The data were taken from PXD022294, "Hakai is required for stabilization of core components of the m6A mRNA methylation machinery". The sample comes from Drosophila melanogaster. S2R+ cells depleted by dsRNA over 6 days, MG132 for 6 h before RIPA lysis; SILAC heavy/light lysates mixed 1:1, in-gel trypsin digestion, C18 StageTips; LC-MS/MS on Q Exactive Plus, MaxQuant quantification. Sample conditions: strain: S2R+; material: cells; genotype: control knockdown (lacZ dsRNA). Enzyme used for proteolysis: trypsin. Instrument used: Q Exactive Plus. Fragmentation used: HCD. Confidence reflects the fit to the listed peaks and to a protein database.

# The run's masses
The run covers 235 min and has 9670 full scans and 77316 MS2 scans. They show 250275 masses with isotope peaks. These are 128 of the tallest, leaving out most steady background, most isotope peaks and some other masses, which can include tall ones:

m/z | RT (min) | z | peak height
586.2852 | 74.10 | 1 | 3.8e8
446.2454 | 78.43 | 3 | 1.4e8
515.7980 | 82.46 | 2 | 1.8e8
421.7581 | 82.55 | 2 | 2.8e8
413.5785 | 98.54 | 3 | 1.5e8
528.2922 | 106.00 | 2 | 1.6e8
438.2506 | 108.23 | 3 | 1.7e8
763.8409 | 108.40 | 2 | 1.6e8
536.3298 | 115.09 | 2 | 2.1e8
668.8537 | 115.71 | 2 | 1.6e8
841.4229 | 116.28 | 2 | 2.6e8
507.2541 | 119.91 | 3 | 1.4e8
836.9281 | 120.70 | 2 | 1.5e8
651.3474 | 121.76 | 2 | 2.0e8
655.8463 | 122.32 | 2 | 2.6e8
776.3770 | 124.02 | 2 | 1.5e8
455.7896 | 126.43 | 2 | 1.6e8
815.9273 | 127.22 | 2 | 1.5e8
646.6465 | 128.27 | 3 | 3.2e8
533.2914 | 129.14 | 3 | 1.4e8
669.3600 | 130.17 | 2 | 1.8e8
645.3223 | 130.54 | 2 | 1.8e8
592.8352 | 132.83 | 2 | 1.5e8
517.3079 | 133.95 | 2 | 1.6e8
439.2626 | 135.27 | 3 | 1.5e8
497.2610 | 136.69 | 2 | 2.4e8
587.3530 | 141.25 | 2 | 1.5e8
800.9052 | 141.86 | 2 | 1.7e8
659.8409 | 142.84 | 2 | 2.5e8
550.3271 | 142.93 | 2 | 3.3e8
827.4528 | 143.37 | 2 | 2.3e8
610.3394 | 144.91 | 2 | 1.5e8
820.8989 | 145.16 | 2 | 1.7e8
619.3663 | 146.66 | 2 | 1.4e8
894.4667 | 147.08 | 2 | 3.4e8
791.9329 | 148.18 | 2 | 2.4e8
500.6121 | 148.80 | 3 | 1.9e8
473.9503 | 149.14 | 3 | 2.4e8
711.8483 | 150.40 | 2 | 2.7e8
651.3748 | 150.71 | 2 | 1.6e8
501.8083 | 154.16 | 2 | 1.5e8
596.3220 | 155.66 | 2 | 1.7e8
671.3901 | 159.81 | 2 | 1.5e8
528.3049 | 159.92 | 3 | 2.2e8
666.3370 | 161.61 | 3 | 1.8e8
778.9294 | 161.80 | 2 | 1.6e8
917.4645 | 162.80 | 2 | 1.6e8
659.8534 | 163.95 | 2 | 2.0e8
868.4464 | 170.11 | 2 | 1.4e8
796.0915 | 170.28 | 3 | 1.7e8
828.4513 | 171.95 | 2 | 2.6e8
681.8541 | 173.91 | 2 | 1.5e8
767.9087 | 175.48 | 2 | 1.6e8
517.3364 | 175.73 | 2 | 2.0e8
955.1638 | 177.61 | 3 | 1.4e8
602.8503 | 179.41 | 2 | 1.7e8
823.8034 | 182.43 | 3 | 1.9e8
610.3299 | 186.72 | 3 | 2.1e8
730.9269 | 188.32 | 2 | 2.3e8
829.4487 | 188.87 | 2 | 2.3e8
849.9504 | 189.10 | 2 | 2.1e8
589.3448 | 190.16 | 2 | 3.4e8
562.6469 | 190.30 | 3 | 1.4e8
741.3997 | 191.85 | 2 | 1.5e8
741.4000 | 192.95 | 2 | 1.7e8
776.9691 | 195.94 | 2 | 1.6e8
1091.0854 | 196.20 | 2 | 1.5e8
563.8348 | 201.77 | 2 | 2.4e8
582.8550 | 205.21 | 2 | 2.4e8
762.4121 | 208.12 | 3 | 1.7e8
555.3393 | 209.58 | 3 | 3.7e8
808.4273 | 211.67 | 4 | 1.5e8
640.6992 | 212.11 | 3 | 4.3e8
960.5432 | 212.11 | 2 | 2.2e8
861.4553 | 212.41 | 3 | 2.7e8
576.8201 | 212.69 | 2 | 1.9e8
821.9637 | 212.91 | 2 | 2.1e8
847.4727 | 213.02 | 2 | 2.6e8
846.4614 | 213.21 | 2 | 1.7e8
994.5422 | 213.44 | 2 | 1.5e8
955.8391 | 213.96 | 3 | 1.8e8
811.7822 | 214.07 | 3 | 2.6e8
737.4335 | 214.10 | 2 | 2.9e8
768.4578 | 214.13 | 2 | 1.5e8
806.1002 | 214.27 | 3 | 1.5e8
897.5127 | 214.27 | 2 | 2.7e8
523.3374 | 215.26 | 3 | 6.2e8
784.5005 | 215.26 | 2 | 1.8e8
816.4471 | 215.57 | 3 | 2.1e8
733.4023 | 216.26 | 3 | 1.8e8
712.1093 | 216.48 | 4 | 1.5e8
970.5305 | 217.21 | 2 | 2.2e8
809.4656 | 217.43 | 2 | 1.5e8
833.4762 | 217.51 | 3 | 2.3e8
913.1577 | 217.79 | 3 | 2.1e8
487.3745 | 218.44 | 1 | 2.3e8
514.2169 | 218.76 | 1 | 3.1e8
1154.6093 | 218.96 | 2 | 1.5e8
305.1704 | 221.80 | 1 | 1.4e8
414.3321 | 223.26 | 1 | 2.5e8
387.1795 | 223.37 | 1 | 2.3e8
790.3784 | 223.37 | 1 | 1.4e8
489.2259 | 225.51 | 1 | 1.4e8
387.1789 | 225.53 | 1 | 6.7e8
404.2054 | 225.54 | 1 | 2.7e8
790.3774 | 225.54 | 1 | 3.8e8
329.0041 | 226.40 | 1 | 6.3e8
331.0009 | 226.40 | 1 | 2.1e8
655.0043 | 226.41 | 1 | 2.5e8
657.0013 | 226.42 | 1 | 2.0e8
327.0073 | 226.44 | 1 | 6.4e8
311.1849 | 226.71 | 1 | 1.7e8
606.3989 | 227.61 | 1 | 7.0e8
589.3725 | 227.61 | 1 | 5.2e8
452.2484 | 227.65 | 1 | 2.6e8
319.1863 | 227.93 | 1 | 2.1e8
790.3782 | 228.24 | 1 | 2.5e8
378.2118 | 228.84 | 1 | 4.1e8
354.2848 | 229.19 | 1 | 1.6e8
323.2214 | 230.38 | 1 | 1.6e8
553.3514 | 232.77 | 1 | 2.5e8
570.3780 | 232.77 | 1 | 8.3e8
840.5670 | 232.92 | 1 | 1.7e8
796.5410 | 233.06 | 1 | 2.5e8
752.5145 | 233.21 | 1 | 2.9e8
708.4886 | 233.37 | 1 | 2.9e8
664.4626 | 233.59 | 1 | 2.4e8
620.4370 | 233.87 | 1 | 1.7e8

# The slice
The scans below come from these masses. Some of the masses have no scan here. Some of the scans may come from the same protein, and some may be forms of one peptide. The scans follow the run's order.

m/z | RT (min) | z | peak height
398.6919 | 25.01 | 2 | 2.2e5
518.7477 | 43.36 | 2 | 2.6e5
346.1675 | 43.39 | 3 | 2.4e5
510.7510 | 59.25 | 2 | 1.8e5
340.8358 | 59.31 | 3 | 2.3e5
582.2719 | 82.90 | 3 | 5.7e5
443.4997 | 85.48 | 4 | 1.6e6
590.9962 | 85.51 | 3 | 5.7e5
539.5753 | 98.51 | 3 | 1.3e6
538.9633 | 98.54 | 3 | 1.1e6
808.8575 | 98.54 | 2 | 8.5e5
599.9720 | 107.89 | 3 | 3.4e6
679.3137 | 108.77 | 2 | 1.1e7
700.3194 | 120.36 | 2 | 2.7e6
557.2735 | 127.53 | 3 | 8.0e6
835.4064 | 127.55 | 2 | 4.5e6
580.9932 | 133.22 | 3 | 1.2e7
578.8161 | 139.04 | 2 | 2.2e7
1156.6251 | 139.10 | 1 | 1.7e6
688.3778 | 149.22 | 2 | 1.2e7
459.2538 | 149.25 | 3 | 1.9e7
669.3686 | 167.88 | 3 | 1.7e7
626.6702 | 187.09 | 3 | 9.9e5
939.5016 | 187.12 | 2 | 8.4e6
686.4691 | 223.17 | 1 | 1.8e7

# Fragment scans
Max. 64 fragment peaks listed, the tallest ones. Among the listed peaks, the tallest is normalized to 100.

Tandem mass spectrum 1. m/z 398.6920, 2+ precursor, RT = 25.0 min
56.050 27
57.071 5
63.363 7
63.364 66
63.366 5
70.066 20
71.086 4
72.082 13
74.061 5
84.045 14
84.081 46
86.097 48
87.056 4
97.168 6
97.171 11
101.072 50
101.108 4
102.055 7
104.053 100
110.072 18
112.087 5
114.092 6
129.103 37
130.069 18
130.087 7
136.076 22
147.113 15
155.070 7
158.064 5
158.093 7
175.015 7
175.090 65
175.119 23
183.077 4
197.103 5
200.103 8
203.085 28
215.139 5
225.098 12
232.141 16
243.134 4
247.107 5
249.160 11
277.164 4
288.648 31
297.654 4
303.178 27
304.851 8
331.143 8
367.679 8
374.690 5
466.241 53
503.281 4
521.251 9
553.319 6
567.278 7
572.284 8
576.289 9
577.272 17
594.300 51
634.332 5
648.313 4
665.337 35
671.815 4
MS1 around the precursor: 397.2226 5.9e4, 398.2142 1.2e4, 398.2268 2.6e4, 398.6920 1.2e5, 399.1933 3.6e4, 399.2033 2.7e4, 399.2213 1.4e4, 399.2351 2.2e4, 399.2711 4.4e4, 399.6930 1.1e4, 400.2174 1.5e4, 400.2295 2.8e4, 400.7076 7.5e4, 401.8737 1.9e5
Fragment ions: 104.053 imm M; 175.090 a2; 466.241 y4; 594.300 y5; 101.072 imm Q; 665.337 y6; 203.085 b2; 303.178 y3; 175.119 y1; 136.076 imm Y; 577.272 y5-NH3; 232.141 y2; 84.045 imm Q-NH3; 331.143 b3; 200.103 internal AQ; 158.093 y1-NH3; 112.087 imm R-NH3; 648.313 y6-NH3; 297.654 y5++
ID: MAQYAGR [very high, 99%]

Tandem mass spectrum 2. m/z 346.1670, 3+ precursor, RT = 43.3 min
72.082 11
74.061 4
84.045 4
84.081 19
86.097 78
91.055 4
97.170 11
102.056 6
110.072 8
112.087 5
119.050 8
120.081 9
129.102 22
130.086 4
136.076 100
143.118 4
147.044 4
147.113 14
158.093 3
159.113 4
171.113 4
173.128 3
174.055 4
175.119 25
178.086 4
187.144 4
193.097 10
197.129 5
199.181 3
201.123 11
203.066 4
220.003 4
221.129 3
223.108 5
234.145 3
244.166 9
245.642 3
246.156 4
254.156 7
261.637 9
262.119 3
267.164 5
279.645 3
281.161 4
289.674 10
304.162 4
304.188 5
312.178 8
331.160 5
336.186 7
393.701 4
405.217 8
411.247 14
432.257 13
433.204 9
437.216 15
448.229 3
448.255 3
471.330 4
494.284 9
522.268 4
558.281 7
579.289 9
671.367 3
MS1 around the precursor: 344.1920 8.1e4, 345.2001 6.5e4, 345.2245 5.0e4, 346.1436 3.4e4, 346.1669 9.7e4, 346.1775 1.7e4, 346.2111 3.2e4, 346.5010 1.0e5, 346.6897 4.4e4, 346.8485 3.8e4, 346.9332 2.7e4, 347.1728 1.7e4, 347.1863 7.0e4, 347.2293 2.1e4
Fragment ions: 136.076 imm Y; 86.097 imm L/I; 175.119 y1; 437.216 y7++; 411.247 y3; 72.082 imm V; 494.284 y4-CH4SO; 312.178 y2; 405.217 y7-CH4SO++; 110.072 imm H; 558.281 y4; 336.186 y5++; 304.188 y5-CH4SO++; 112.087 imm R-NH3; 223.108 a2; 393.701 y6++; 203.066 internal SD; 158.093 y1-NH3; 279.645 y4++; 671.367 y5
ID: YSDIM(+15.99)VHR [very high, 99%]

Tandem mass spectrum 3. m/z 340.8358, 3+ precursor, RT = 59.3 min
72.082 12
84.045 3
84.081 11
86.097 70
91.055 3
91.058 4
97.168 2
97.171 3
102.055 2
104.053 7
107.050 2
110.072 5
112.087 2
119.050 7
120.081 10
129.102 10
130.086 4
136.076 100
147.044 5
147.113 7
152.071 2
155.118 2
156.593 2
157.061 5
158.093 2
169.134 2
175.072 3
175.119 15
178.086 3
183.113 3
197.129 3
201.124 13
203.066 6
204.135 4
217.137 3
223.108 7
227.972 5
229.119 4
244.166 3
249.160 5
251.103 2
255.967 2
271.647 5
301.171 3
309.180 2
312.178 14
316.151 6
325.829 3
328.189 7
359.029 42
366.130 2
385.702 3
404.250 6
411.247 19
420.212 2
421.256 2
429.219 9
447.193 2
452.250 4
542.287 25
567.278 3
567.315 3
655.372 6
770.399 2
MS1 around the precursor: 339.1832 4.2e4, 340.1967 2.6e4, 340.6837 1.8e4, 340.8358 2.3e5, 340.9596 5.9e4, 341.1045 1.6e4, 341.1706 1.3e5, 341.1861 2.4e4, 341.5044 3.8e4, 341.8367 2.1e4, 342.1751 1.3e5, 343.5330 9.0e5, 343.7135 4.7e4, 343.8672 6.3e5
Compared with scan 2, the neutral mass is about 15.99 Da lighter. The peaks in common include that scan's y1, y2 and y3. Moved by the same mass, divided by the ion's charge: scan 2's y4 to 542.287, y4++ to 271.647, y5 to 655.372, y5++ to 328.189, y6++ to 385.702.
Fragment ions: 136.076 imm Y; 86.097 imm L/I; 542.287 y4; 411.247 y3; 175.119 y1; 312.178 y2; 201.124 internal DI-CO; 72.082 imm V; 429.219 y7++; 104.053 imm M; 328.189 y5++; 223.108 a2; 203.066 internal SD; 655.372 y5; 316.151 internal SDI; 271.647 y4++; 110.072 imm H; 229.119 internal DI; 175.072 internal SD-CO; 385.702 y6++; 112.087 imm R-NH3; 156.593 y2++; 158.093 y1-NH3; 420.212 y7-H2O++; 447.193 internal SDIM; 366.130 b3; 770.399 y6; 251.103 b2
ID: YSDIMVHR [very high, 99%]

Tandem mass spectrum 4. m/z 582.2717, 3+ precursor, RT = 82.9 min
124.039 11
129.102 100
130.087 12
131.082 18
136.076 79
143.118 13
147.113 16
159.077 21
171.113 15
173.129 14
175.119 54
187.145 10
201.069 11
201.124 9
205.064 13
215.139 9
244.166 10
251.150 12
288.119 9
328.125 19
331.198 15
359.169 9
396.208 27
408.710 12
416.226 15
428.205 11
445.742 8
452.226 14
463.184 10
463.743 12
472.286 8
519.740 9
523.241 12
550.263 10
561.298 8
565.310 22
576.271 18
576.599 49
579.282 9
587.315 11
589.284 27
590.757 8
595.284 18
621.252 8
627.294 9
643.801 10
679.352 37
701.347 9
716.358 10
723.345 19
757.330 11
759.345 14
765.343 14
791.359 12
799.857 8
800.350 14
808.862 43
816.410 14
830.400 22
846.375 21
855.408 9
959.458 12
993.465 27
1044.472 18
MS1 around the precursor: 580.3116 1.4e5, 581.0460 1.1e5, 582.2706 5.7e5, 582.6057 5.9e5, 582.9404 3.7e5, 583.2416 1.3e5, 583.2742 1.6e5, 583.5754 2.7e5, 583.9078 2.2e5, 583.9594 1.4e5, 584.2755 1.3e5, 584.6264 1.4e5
Fragment ions: 136.076 imm Y; 175.119 y1; 576.599 precursor-NH3+++; 808.862 y12++; 679.352 y5; 565.310 y4; 1044.472 y7; 576.271 precursor-H2O+++; 816.410 y6; 800.350 y12-NH3++; 452.226 y3; 765.343 y11++; 408.710 y6++; 643.801 y9++; 579.282 y8++; 701.347 b6; 799.857 y12-H2O++; 590.757 b9++
ID: KSNEELC(+125.05)HNLNYR [very high, 99%]

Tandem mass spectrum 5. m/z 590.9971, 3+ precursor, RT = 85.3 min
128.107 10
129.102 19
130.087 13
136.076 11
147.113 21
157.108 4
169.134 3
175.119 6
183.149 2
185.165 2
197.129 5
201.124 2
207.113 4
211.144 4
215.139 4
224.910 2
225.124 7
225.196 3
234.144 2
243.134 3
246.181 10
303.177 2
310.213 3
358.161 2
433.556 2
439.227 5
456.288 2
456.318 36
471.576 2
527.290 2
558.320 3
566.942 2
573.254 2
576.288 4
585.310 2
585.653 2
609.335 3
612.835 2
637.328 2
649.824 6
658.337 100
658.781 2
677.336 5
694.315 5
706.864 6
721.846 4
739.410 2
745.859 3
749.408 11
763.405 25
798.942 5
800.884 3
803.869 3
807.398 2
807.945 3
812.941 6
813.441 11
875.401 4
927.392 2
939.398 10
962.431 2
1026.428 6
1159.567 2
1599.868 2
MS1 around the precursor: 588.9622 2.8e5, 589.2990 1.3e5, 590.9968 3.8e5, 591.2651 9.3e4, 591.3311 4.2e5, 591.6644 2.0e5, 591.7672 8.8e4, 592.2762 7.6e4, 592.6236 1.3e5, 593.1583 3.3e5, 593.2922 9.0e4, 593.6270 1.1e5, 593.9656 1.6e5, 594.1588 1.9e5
Fragment ions: 658.337 b11++; 456.318 y4; 763.405 b13++; 147.113 y1; 129.102 y1-H2O; 130.087 y1-NH3; 813.441 b14++ iso1; 246.181 y2; 706.864 b12++; 812.941 b14++; 649.824 b11-NH3++; 798.942 y14-H2O++; 211.144 internal PL; 310.213 internal PLV; 807.945 y14++; 183.149 internal PL-CO; 739.410 y13++; 612.835 y11++; 527.290 b9++
ID: RHPRPPPTNFDPLVK [very high, 99%]

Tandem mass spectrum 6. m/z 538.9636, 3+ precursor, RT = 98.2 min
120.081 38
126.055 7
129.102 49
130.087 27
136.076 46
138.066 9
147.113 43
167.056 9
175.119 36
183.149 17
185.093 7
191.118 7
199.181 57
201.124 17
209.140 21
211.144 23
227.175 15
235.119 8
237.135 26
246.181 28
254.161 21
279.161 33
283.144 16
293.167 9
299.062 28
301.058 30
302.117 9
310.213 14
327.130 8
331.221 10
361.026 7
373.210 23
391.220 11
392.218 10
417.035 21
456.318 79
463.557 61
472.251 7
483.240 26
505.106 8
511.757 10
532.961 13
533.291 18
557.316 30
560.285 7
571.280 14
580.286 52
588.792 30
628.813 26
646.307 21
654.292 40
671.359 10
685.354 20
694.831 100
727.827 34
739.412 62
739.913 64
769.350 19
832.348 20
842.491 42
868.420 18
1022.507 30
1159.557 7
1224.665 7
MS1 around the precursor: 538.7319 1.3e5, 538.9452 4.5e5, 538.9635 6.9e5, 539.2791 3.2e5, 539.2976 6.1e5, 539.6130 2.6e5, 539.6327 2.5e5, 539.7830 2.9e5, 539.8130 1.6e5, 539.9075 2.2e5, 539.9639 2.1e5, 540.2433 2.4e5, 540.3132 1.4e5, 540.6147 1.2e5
Compared with scan 5, the neutral mass is about 156.10 Da lighter. Recurring here: scan 5's y1, y2, y4 and y13++. Moved by the same mass, divided by the ion's charge: that scan's b11++ to 580.286 (b10++ here), b12++ to 628.813 (b11++ here), b13++ to 685.354 (b12++ here).
Fragment ions: 456.318 y4; 739.913 y13++ iso1; 739.412 y13++; 580.286 b10++; 129.102 y1-H2O; 147.113 y1; 120.081 imm F; 246.181 y2; 130.087 y1-NH3; 628.813 b11++; 373.210 b3-H2O; 685.354 b12++; 533.291 precursor-NH3+++; 571.280 b10-H2O++; 310.213 internal PLV; 532.961 precursor-H2O+++; 391.220 b3; 392.218 b7++; 293.167 b5++; 235.119 b2; 1224.665 y11; 1159.557 b10
ID: HPRPPPTNFDPLVK [very high, 99%]

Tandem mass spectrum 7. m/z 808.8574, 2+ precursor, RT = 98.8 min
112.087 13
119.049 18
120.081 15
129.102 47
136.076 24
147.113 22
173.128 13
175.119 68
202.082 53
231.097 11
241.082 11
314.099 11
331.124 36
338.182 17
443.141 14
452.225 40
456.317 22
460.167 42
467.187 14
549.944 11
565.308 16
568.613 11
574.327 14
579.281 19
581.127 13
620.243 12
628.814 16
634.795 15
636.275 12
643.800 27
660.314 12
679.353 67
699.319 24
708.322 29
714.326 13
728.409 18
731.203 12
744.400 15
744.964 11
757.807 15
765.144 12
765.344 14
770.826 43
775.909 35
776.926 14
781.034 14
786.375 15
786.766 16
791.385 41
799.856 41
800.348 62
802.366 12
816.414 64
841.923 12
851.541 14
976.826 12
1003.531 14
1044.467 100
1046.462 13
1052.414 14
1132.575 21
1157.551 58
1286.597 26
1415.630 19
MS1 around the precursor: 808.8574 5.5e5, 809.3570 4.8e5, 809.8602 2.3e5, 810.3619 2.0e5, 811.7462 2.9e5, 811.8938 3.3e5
Relative to scan 4, the neutral mass is about 128.09 Da lighter. The peaks in common include that scan's y3, y4, y5, y6, y7, y8++, y9++ and y11++.
Fragment ions: 1044.467 y7; 175.119 y1; 679.353 y5; 816.414 y6; 800.348 precursor-NH3++; 1157.551 y8; 202.082 b2; 460.167 b4; 799.856 precursor-H2O++; 452.225 y3; 331.124 b3; 708.322 y10++; 643.800 y9++; 1286.597 y9; 136.076 imm Y; 699.319 y10-H2O++; 579.281 y8++; 1415.630 y10; 338.182 y2; 565.308 y4; 634.795 y9-H2O++; 1052.414 b8; 765.344 y11++; 443.141 b4-NH3; 112.087 imm R-NH3; 314.099 b3-NH3
ID: SNEELC(+125.05)HNLNYR [very high, 99%]

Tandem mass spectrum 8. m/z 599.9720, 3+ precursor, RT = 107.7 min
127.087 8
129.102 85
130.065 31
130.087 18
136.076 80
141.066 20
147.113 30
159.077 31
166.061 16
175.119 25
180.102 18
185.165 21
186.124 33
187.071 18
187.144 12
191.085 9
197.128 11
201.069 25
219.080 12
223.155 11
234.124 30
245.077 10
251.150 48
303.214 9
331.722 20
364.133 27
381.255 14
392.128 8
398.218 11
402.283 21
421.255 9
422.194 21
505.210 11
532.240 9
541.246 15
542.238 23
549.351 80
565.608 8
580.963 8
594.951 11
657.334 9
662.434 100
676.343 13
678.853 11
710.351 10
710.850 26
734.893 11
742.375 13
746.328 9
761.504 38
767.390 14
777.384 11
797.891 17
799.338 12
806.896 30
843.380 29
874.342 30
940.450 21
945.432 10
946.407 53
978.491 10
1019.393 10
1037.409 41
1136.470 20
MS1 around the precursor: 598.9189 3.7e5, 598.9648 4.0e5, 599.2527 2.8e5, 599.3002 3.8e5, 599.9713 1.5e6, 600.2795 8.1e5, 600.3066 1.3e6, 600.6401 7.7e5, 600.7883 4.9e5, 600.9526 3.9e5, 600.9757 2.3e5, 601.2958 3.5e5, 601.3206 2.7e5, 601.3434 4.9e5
Fragment ions: 662.434 y5; 129.102 y1-H2O; 136.076 imm Y; 549.351 y4; 1037.409 b9; 761.504 y6; 186.124 b2; 159.077 internal EG-CO; 147.113 y1; 806.896 y13++; 874.342 b8; 402.283 y3; 331.722 y5++; 1136.470 b10; 130.087 y1-NH3; 187.071 internal EG; 797.891 y13-H2O++; 381.255 y6++; 742.375 y12++; 1019.393 b9-H2O; 245.077 internal ED; 303.214 y2; 580.963 y14+++
ID: GKEEDEEGYVLFVRK [very high, 99%]

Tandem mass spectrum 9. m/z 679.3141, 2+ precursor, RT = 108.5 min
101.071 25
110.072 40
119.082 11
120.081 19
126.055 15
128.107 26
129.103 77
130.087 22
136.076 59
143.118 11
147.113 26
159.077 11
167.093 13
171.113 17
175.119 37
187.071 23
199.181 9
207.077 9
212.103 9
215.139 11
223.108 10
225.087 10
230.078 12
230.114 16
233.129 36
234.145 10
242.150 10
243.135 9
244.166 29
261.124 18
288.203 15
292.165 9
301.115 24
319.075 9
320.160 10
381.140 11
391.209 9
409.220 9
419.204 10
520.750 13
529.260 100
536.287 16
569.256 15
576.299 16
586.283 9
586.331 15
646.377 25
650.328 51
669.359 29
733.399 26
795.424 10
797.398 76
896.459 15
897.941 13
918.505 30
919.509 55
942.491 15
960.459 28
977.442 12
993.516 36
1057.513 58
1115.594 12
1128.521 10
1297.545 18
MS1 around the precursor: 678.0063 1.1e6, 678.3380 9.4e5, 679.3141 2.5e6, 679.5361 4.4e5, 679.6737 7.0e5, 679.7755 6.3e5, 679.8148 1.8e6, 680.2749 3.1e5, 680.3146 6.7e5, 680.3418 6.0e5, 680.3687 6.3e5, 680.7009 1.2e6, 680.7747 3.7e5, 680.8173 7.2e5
Fragment ions: 529.260 y8++; 797.398 y6; 136.076 imm Y; 1057.513 y8; 650.328 y5; 175.119 y1; 993.516 y8-CH4SO; 960.459 y7; 733.399 y6-CH4SO; 301.115 b3; 187.071 b2; 120.081 imm F; 536.287 y4; 288.203 y2; 896.459 y7-CH4SO; 586.331 y5-CH4SO; 520.750 y8-NH3++; 381.140 b4-NH3; 159.077 a2; 586.283 y9++
ID: ADNPYFNTM(+15.99)IR [very high, 99%]

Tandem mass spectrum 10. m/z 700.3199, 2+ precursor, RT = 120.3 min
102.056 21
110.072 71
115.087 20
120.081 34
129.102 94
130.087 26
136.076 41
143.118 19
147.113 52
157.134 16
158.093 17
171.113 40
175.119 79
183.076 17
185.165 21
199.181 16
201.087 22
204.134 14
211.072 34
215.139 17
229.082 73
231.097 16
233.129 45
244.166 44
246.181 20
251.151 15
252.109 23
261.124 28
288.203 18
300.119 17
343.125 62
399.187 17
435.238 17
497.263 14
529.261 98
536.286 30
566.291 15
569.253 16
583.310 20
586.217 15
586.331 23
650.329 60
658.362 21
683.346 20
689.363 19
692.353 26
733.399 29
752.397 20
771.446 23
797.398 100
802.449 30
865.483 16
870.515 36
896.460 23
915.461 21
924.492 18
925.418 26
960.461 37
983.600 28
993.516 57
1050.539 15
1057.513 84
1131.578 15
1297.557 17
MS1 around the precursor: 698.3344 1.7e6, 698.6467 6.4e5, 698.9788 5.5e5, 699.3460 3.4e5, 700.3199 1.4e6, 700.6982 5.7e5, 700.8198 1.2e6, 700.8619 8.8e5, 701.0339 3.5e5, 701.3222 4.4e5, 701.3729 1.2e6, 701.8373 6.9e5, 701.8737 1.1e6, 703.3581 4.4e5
Against scan 9, this peptide measures about 42.01 Da heavier. The peaks in common include scan 9's y1, y2, y4, y5, y6, y7, y8 and y8++. Moved by the same mass: scan 9's b2 to 229.082, b3 to 343.125.
Fragment ions: 797.398 y6; 529.261 y8++; 1057.513 y8; 175.119 y1; 229.082 b2; 343.125 b3; 650.329 y5; 993.516 y8-CH4SO; 233.129 internal PY-CO; 136.076 imm Y; 960.461 y7; 211.072 b2-H2O; 120.081 imm F; 536.286 y4; 733.399 y6-CH4SO; 261.124 internal PY; 896.460 y7-CH4SO; 586.331 y5-CH4SO; 201.087 a2; 288.203 y2; 158.093 y1-NH3; 435.238 y3; 586.217 b5-NH3; 497.263 y8-CH4SO++
ID: (+42.01)-ADNPYFNTM(+15.99)IR [high, 85%] or something unlisted [very low, 15%]

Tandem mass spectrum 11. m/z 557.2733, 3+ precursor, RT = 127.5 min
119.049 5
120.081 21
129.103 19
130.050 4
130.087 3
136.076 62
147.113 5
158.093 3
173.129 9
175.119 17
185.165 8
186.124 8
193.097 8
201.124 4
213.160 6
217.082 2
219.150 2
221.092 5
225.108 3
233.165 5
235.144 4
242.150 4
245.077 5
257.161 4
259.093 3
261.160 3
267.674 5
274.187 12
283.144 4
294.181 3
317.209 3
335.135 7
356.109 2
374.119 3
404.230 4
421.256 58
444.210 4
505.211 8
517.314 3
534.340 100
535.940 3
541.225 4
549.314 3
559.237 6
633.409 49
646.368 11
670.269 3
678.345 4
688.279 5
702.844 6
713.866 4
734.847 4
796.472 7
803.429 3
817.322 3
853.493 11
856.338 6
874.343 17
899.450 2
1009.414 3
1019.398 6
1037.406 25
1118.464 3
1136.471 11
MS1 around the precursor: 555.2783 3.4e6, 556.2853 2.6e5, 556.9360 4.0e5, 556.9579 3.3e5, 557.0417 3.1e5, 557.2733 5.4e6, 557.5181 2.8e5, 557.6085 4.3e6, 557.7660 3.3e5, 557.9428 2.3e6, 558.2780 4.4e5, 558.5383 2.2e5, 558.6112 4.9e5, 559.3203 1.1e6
Against scan 8, the neutral mass is about 128.10 Da lighter. Shared peaks include that scan's b2, b8, b9 and b10. Shifted by that mass, divided by the ion's charge: scan 8's y2 to 175.119 (y1 here), y3 to 274.187 (y2 here), y4 to 421.256 (y3 here), y5 to 534.340 (y4 here), y5++ to 267.674 (y4++ here).
Fragment ions: 534.340 y4; 136.076 imm Y; 421.256 y3; 633.409 y5; 1037.406 b9; 120.081 imm F; 175.119 y1; 874.343 b8; 274.187 y2; 1136.471 b10; 853.493 y7; 186.124 b2; 193.097 internal GY-CO; 185.165 internal VL-CO; 796.472 y6; 213.160 internal VL; 856.338 b8-H2O; 559.237 b5; 1019.398 b9-H2O; 221.092 internal GY; 267.674 y4++; 688.279 b6; 245.077 internal ED; 233.165 internal LF-CO; 444.210 b4; 257.161 y2-NH3; 404.230 y3-NH3; 541.225 b5-H2O; 1009.414 a9; 817.322 b7; 259.093 internal EE; 317.209 y5++; 261.160 internal LF; 670.269 b6-H2O; 374.119 internal EED; 1118.464 b10-H2O; 517.314 y4-NH3; 158.093 y1-NH3; 356.109 internal EED-H2O; 217.082 internal ED-CO
ID: GKEEDEEGYVLFVR [very high, 98%]

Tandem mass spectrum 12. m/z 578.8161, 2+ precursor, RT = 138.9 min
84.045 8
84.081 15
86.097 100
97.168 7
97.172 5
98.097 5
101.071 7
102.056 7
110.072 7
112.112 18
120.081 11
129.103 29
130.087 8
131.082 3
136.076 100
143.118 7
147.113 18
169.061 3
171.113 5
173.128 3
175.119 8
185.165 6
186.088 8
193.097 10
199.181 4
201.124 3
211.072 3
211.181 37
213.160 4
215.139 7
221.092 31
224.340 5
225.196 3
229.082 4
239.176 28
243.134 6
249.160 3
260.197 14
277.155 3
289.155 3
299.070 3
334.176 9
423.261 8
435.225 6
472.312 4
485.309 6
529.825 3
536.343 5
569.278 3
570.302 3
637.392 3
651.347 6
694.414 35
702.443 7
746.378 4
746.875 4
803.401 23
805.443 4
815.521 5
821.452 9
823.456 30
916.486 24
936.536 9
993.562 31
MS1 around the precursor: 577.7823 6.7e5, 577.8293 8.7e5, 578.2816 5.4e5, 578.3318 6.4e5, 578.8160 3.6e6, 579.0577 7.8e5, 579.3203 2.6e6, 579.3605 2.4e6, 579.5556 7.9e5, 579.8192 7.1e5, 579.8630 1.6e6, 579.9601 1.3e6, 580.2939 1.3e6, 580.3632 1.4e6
Fragment ions: 86.097 imm L/I; 136.076 imm Y; 694.414 y6; 993.562 y9; 221.092 b2; 823.456 y7; 129.103 y1-H2O; 147.113 y1; 84.081 imm K-NH3; 260.197 y2; 193.097 a2; 334.176 b3; 936.536 y8; 423.261 y3; 130.087 y1-NH3; 84.045 imm E-H2O; 143.118 internal GL-CO; 215.139 internal TL; 102.056 imm E; 243.134 internal LE; 435.225 internal GTLY; 171.113 internal GL; 536.343 y4; 805.443 y7-H2O; 277.155 internal LY; 570.302 precursor-NH3++; 637.392 y5; 249.160 internal LY-CO
ID: YGLEGTLYLK [very high, 99%]

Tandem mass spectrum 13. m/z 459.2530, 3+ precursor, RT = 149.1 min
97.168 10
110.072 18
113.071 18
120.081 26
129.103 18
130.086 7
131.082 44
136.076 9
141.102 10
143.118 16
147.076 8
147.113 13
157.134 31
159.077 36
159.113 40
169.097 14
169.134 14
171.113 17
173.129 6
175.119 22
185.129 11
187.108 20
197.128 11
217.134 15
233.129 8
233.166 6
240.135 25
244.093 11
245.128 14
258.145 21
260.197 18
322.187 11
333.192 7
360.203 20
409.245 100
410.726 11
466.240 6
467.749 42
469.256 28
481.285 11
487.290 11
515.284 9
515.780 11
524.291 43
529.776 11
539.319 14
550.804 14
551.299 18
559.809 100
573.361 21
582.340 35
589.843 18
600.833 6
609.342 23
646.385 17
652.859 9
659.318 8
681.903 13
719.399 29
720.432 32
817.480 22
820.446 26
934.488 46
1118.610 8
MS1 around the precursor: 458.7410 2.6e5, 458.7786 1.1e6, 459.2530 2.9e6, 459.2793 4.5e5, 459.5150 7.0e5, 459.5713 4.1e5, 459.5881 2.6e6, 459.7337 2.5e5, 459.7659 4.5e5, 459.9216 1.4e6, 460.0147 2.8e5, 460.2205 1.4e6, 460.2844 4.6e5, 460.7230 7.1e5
Fragment ions: 559.809 y9++; 934.488 y7; 131.082 a2; 524.291 y8++; 467.749 y7++; 159.113 internal SV-CO; 159.077 b2; 582.340 y4; 157.134 internal AL-CO; 719.399 y5; 469.256 y3; 820.446 y6; 120.081 imm F; 240.135 b3-H2O; 609.342 y10++; 175.119 y1; 258.145 b3; 187.108 internal SV; 360.203 y5++; 551.299 y9-NH3++; 110.072 imm H; 171.113 internal VA; 143.118 internal VA-CO; 169.097 internal SV-H2O; 550.804 y9-H2O++; 185.129 internal AL; 410.726 y6++; 322.187 y2; 515.780 y8-NH3++; 515.284 y8-H2O++; 652.859 y11++; 1118.610 y9; 600.833 y10-NH3++; 466.240 internal LNTH
ID: ASVALNTHLFFR [very high, 99%]

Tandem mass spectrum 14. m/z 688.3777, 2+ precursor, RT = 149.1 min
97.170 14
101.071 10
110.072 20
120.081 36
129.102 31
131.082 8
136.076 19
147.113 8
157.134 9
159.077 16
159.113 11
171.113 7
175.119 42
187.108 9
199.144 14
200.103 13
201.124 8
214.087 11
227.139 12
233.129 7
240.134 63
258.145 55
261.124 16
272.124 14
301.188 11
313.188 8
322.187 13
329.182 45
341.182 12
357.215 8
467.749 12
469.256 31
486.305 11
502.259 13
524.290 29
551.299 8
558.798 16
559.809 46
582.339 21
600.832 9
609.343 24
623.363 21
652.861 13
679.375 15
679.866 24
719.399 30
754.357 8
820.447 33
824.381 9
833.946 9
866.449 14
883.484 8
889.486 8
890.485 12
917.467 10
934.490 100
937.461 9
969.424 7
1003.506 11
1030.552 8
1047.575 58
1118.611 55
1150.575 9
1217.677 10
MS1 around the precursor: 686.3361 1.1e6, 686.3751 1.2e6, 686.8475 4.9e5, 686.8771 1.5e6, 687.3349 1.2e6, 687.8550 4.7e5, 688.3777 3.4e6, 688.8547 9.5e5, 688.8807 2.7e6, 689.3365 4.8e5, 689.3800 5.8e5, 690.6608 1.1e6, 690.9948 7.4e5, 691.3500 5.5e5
Same neutral mass as scan 13, in a different charge state and at about the same time. Recurring here: scan 13's y6, y7, y7++, y8++, y9, y9++, y10++ and y11++.
Fragment ions: 934.490 y7; 240.134 b3-H2O; 1047.575 y8; 1118.611 y9; 258.145 b3; 559.809 y9++; 329.182 b4; 175.119 y1; 120.081 imm F; 820.447 y6; 469.256 y3; 719.399 y5; 524.290 y8++; 679.866 precursor-NH3++; 609.343 y10++; 582.339 y4; 110.072 imm H; 159.077 b2; 679.375 precursor-H2O++; 652.861 y11++; 322.187 y2; 467.749 y7++; 159.113 internal SV-CO; 301.188 a4; 917.467 y7-NH3; 1217.677 y10; 600.832 y10-NH3++; 187.108 internal SV; 889.486 b9-H2O; 131.082 a2; 551.299 y9-NH3++; 1030.552 y8-NH3; 171.113 internal VA
ID: ASVALNTHLFFR [very high, 99%]

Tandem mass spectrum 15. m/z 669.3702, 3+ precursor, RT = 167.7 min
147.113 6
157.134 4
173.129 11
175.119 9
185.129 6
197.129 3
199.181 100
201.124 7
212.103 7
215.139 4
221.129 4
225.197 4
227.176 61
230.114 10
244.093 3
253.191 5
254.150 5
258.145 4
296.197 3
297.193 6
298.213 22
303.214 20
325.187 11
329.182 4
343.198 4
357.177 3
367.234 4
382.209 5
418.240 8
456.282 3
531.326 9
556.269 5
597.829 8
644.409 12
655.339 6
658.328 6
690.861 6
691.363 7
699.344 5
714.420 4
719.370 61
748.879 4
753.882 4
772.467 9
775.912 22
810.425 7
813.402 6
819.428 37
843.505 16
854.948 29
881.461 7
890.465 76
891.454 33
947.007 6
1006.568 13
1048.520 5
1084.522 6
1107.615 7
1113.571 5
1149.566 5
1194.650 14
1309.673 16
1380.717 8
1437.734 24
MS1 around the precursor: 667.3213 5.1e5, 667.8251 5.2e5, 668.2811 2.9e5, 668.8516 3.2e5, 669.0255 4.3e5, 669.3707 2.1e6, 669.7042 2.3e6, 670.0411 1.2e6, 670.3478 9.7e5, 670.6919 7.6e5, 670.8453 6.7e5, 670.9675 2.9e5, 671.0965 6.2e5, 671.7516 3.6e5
Fragment ions: 199.181 a2; 890.465 y17++; 719.370 y13++; 227.176 b2; 819.428 y15++; 854.948 y16++; 1437.734 y13; 298.213 b3; 775.912 y14++; 303.214 y2; 1309.673 y11; 843.505 y7; 1194.650 y10; 1006.568 y8; 644.409 y5; 173.129 internal SI-CO; 230.114 internal AAS; 772.467 y6; 531.326 y4; 1380.717 y12; 418.240 y3; 597.829 y10++; 810.425 y15-H2O++; 212.103 internal AAS-H2O; 1107.615 y9; 201.124 internal SI; 691.363 y12++ iso1; 947.007 y18++; 185.129 internal LA; 690.861 y12++; 655.339 y11++; 147.113 y1; 329.182 internal ASIG; 157.134 internal LA-CO; 343.198 internal LAAS; 258.145 internal SIG; 357.177 internal IGAD; 456.282 b5; 244.093 internal GAD
ID: LLAASIGADSTYAQLLDRK [very high, 99%]

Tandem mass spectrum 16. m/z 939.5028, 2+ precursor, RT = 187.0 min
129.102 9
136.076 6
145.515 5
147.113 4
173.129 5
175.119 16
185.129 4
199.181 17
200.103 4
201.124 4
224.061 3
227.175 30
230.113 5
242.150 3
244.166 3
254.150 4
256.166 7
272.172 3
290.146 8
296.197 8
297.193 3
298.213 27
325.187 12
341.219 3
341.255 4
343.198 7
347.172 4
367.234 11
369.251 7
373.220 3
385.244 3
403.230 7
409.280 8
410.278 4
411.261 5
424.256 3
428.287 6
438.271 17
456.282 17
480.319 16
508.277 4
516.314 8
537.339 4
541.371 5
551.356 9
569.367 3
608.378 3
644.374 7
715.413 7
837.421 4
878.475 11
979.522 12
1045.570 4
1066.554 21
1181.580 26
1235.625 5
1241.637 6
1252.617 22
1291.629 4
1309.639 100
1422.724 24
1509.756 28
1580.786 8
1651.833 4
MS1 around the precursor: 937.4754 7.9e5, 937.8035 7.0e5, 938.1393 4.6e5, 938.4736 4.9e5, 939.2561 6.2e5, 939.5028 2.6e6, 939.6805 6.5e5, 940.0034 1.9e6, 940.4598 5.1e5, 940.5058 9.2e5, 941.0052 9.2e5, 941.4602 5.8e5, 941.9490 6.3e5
Relative to scan 15, this peptide measures about 128.10 Da lighter. Recurring here: scan 15's b2, b3 and b5. Shifted by that mass: scan 15's y2 to 175.119 (y1 here), y3 to 290.146 (y2 here), y4 to 403.230 (y3 here), y5 to 516.314 (y4 here), y6 to 644.374 (y5 here).
Fragment ions: 1309.639 y12; 227.175 b2; 1509.756 y14; 298.213 b3; 1181.580 y10; 1422.724 y13; 1252.617 y11; 1066.554 y9; 199.181 a2; 438.271 b5-H2O; 456.282 b5; 175.119 y1; 979.522 y8; 878.475 y7; 551.356 b6-H2O; 290.146 y2; 516.314 y4; 1580.786 y15; 343.198 internal LAAS; 715.413 y6; 256.166 internal LAA; 369.251 b4; 644.374 y5; 403.230 y3; 428.287 a5; 136.076 imm Y; 173.129 internal SI-CO; 230.113 internal AAS; 541.371 a6; 201.124 internal SI; 341.255 a4; 1651.833 y16; 185.129 internal LA; 200.103 internal AQ; 1291.629 y12-H2O; 242.150 internal QL; 569.367 b6; 608.378 b7-H2O
ID: LLAASIGADSTYAQLLDR [very high, 99%]

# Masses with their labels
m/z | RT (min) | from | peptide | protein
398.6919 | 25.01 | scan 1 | MAQYAGR | Dis3-RA
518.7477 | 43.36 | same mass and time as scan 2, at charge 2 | YSDIM(+15.99)VHR | Dis3-RA
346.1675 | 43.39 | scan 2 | YSDIM(+15.99)VHR | Dis3-RA
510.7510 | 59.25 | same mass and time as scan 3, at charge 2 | YSDIMVHR | Dis3-RA
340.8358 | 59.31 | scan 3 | YSDIMVHR | Dis3-RA
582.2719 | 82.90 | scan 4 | KSNEELC(+125.05)HNLNYR | Dis3-RA
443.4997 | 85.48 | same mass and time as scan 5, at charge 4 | RHPRPPPTNFDPLVK | Dis3-RA
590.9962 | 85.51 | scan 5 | RHPRPPPTNFDPLVK | Dis3-RA
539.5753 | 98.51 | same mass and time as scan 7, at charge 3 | SNEELC(+125.05)HNLNYR | Dis3-RA
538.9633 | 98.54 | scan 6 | HPRPPPTNFDPLVK | Dis3-RA
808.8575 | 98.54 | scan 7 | SNEELC(+125.05)HNLNYR | Dis3-RA
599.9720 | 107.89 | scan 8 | GKEEDEEGYVLFVRK | Dis3-RA
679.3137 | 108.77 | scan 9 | ADNPYFNTM(+15.99)IR | Dis3-RA
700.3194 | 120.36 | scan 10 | (+42.01)-ADNPYFNTM(+15.99)IR | Dis3-RA
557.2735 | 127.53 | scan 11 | GKEEDEEGYVLFVR | Dis3-RA
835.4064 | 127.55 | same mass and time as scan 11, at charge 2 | GKEEDEEGYVLFVR | Dis3-RA
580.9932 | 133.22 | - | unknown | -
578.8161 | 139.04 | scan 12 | YGLEGTLYLK | Dis3-RA
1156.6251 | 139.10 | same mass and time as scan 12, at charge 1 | YGLEGTLYLK | Dis3-RA
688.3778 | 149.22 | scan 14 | ASVALNTHLFFR | Dis3-RA
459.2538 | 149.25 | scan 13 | ASVALNTHLFFR | Dis3-RA
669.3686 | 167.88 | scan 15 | LLAASIGADSTYAQLLDRK | Dis3-RA
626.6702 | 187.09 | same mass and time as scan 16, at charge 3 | LLAASIGADSTYAQLLDR | Dis3-RA
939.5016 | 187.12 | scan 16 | LLAASIGADSTYAQLLDR | Dis3-RA
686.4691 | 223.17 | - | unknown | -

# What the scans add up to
- Scans 1, 2, 3, 4, 5, 6, 7, 8, 9, 10, 11, 12, 13, 14, 15 and 16: 13 peptides of Exosome complex exonuclease RRP44 (Dis3-RA, I1WYH0). These scans cover residues 720-734, 761-771, 814-852, 855-888 and 898-907 of its 1005 residues.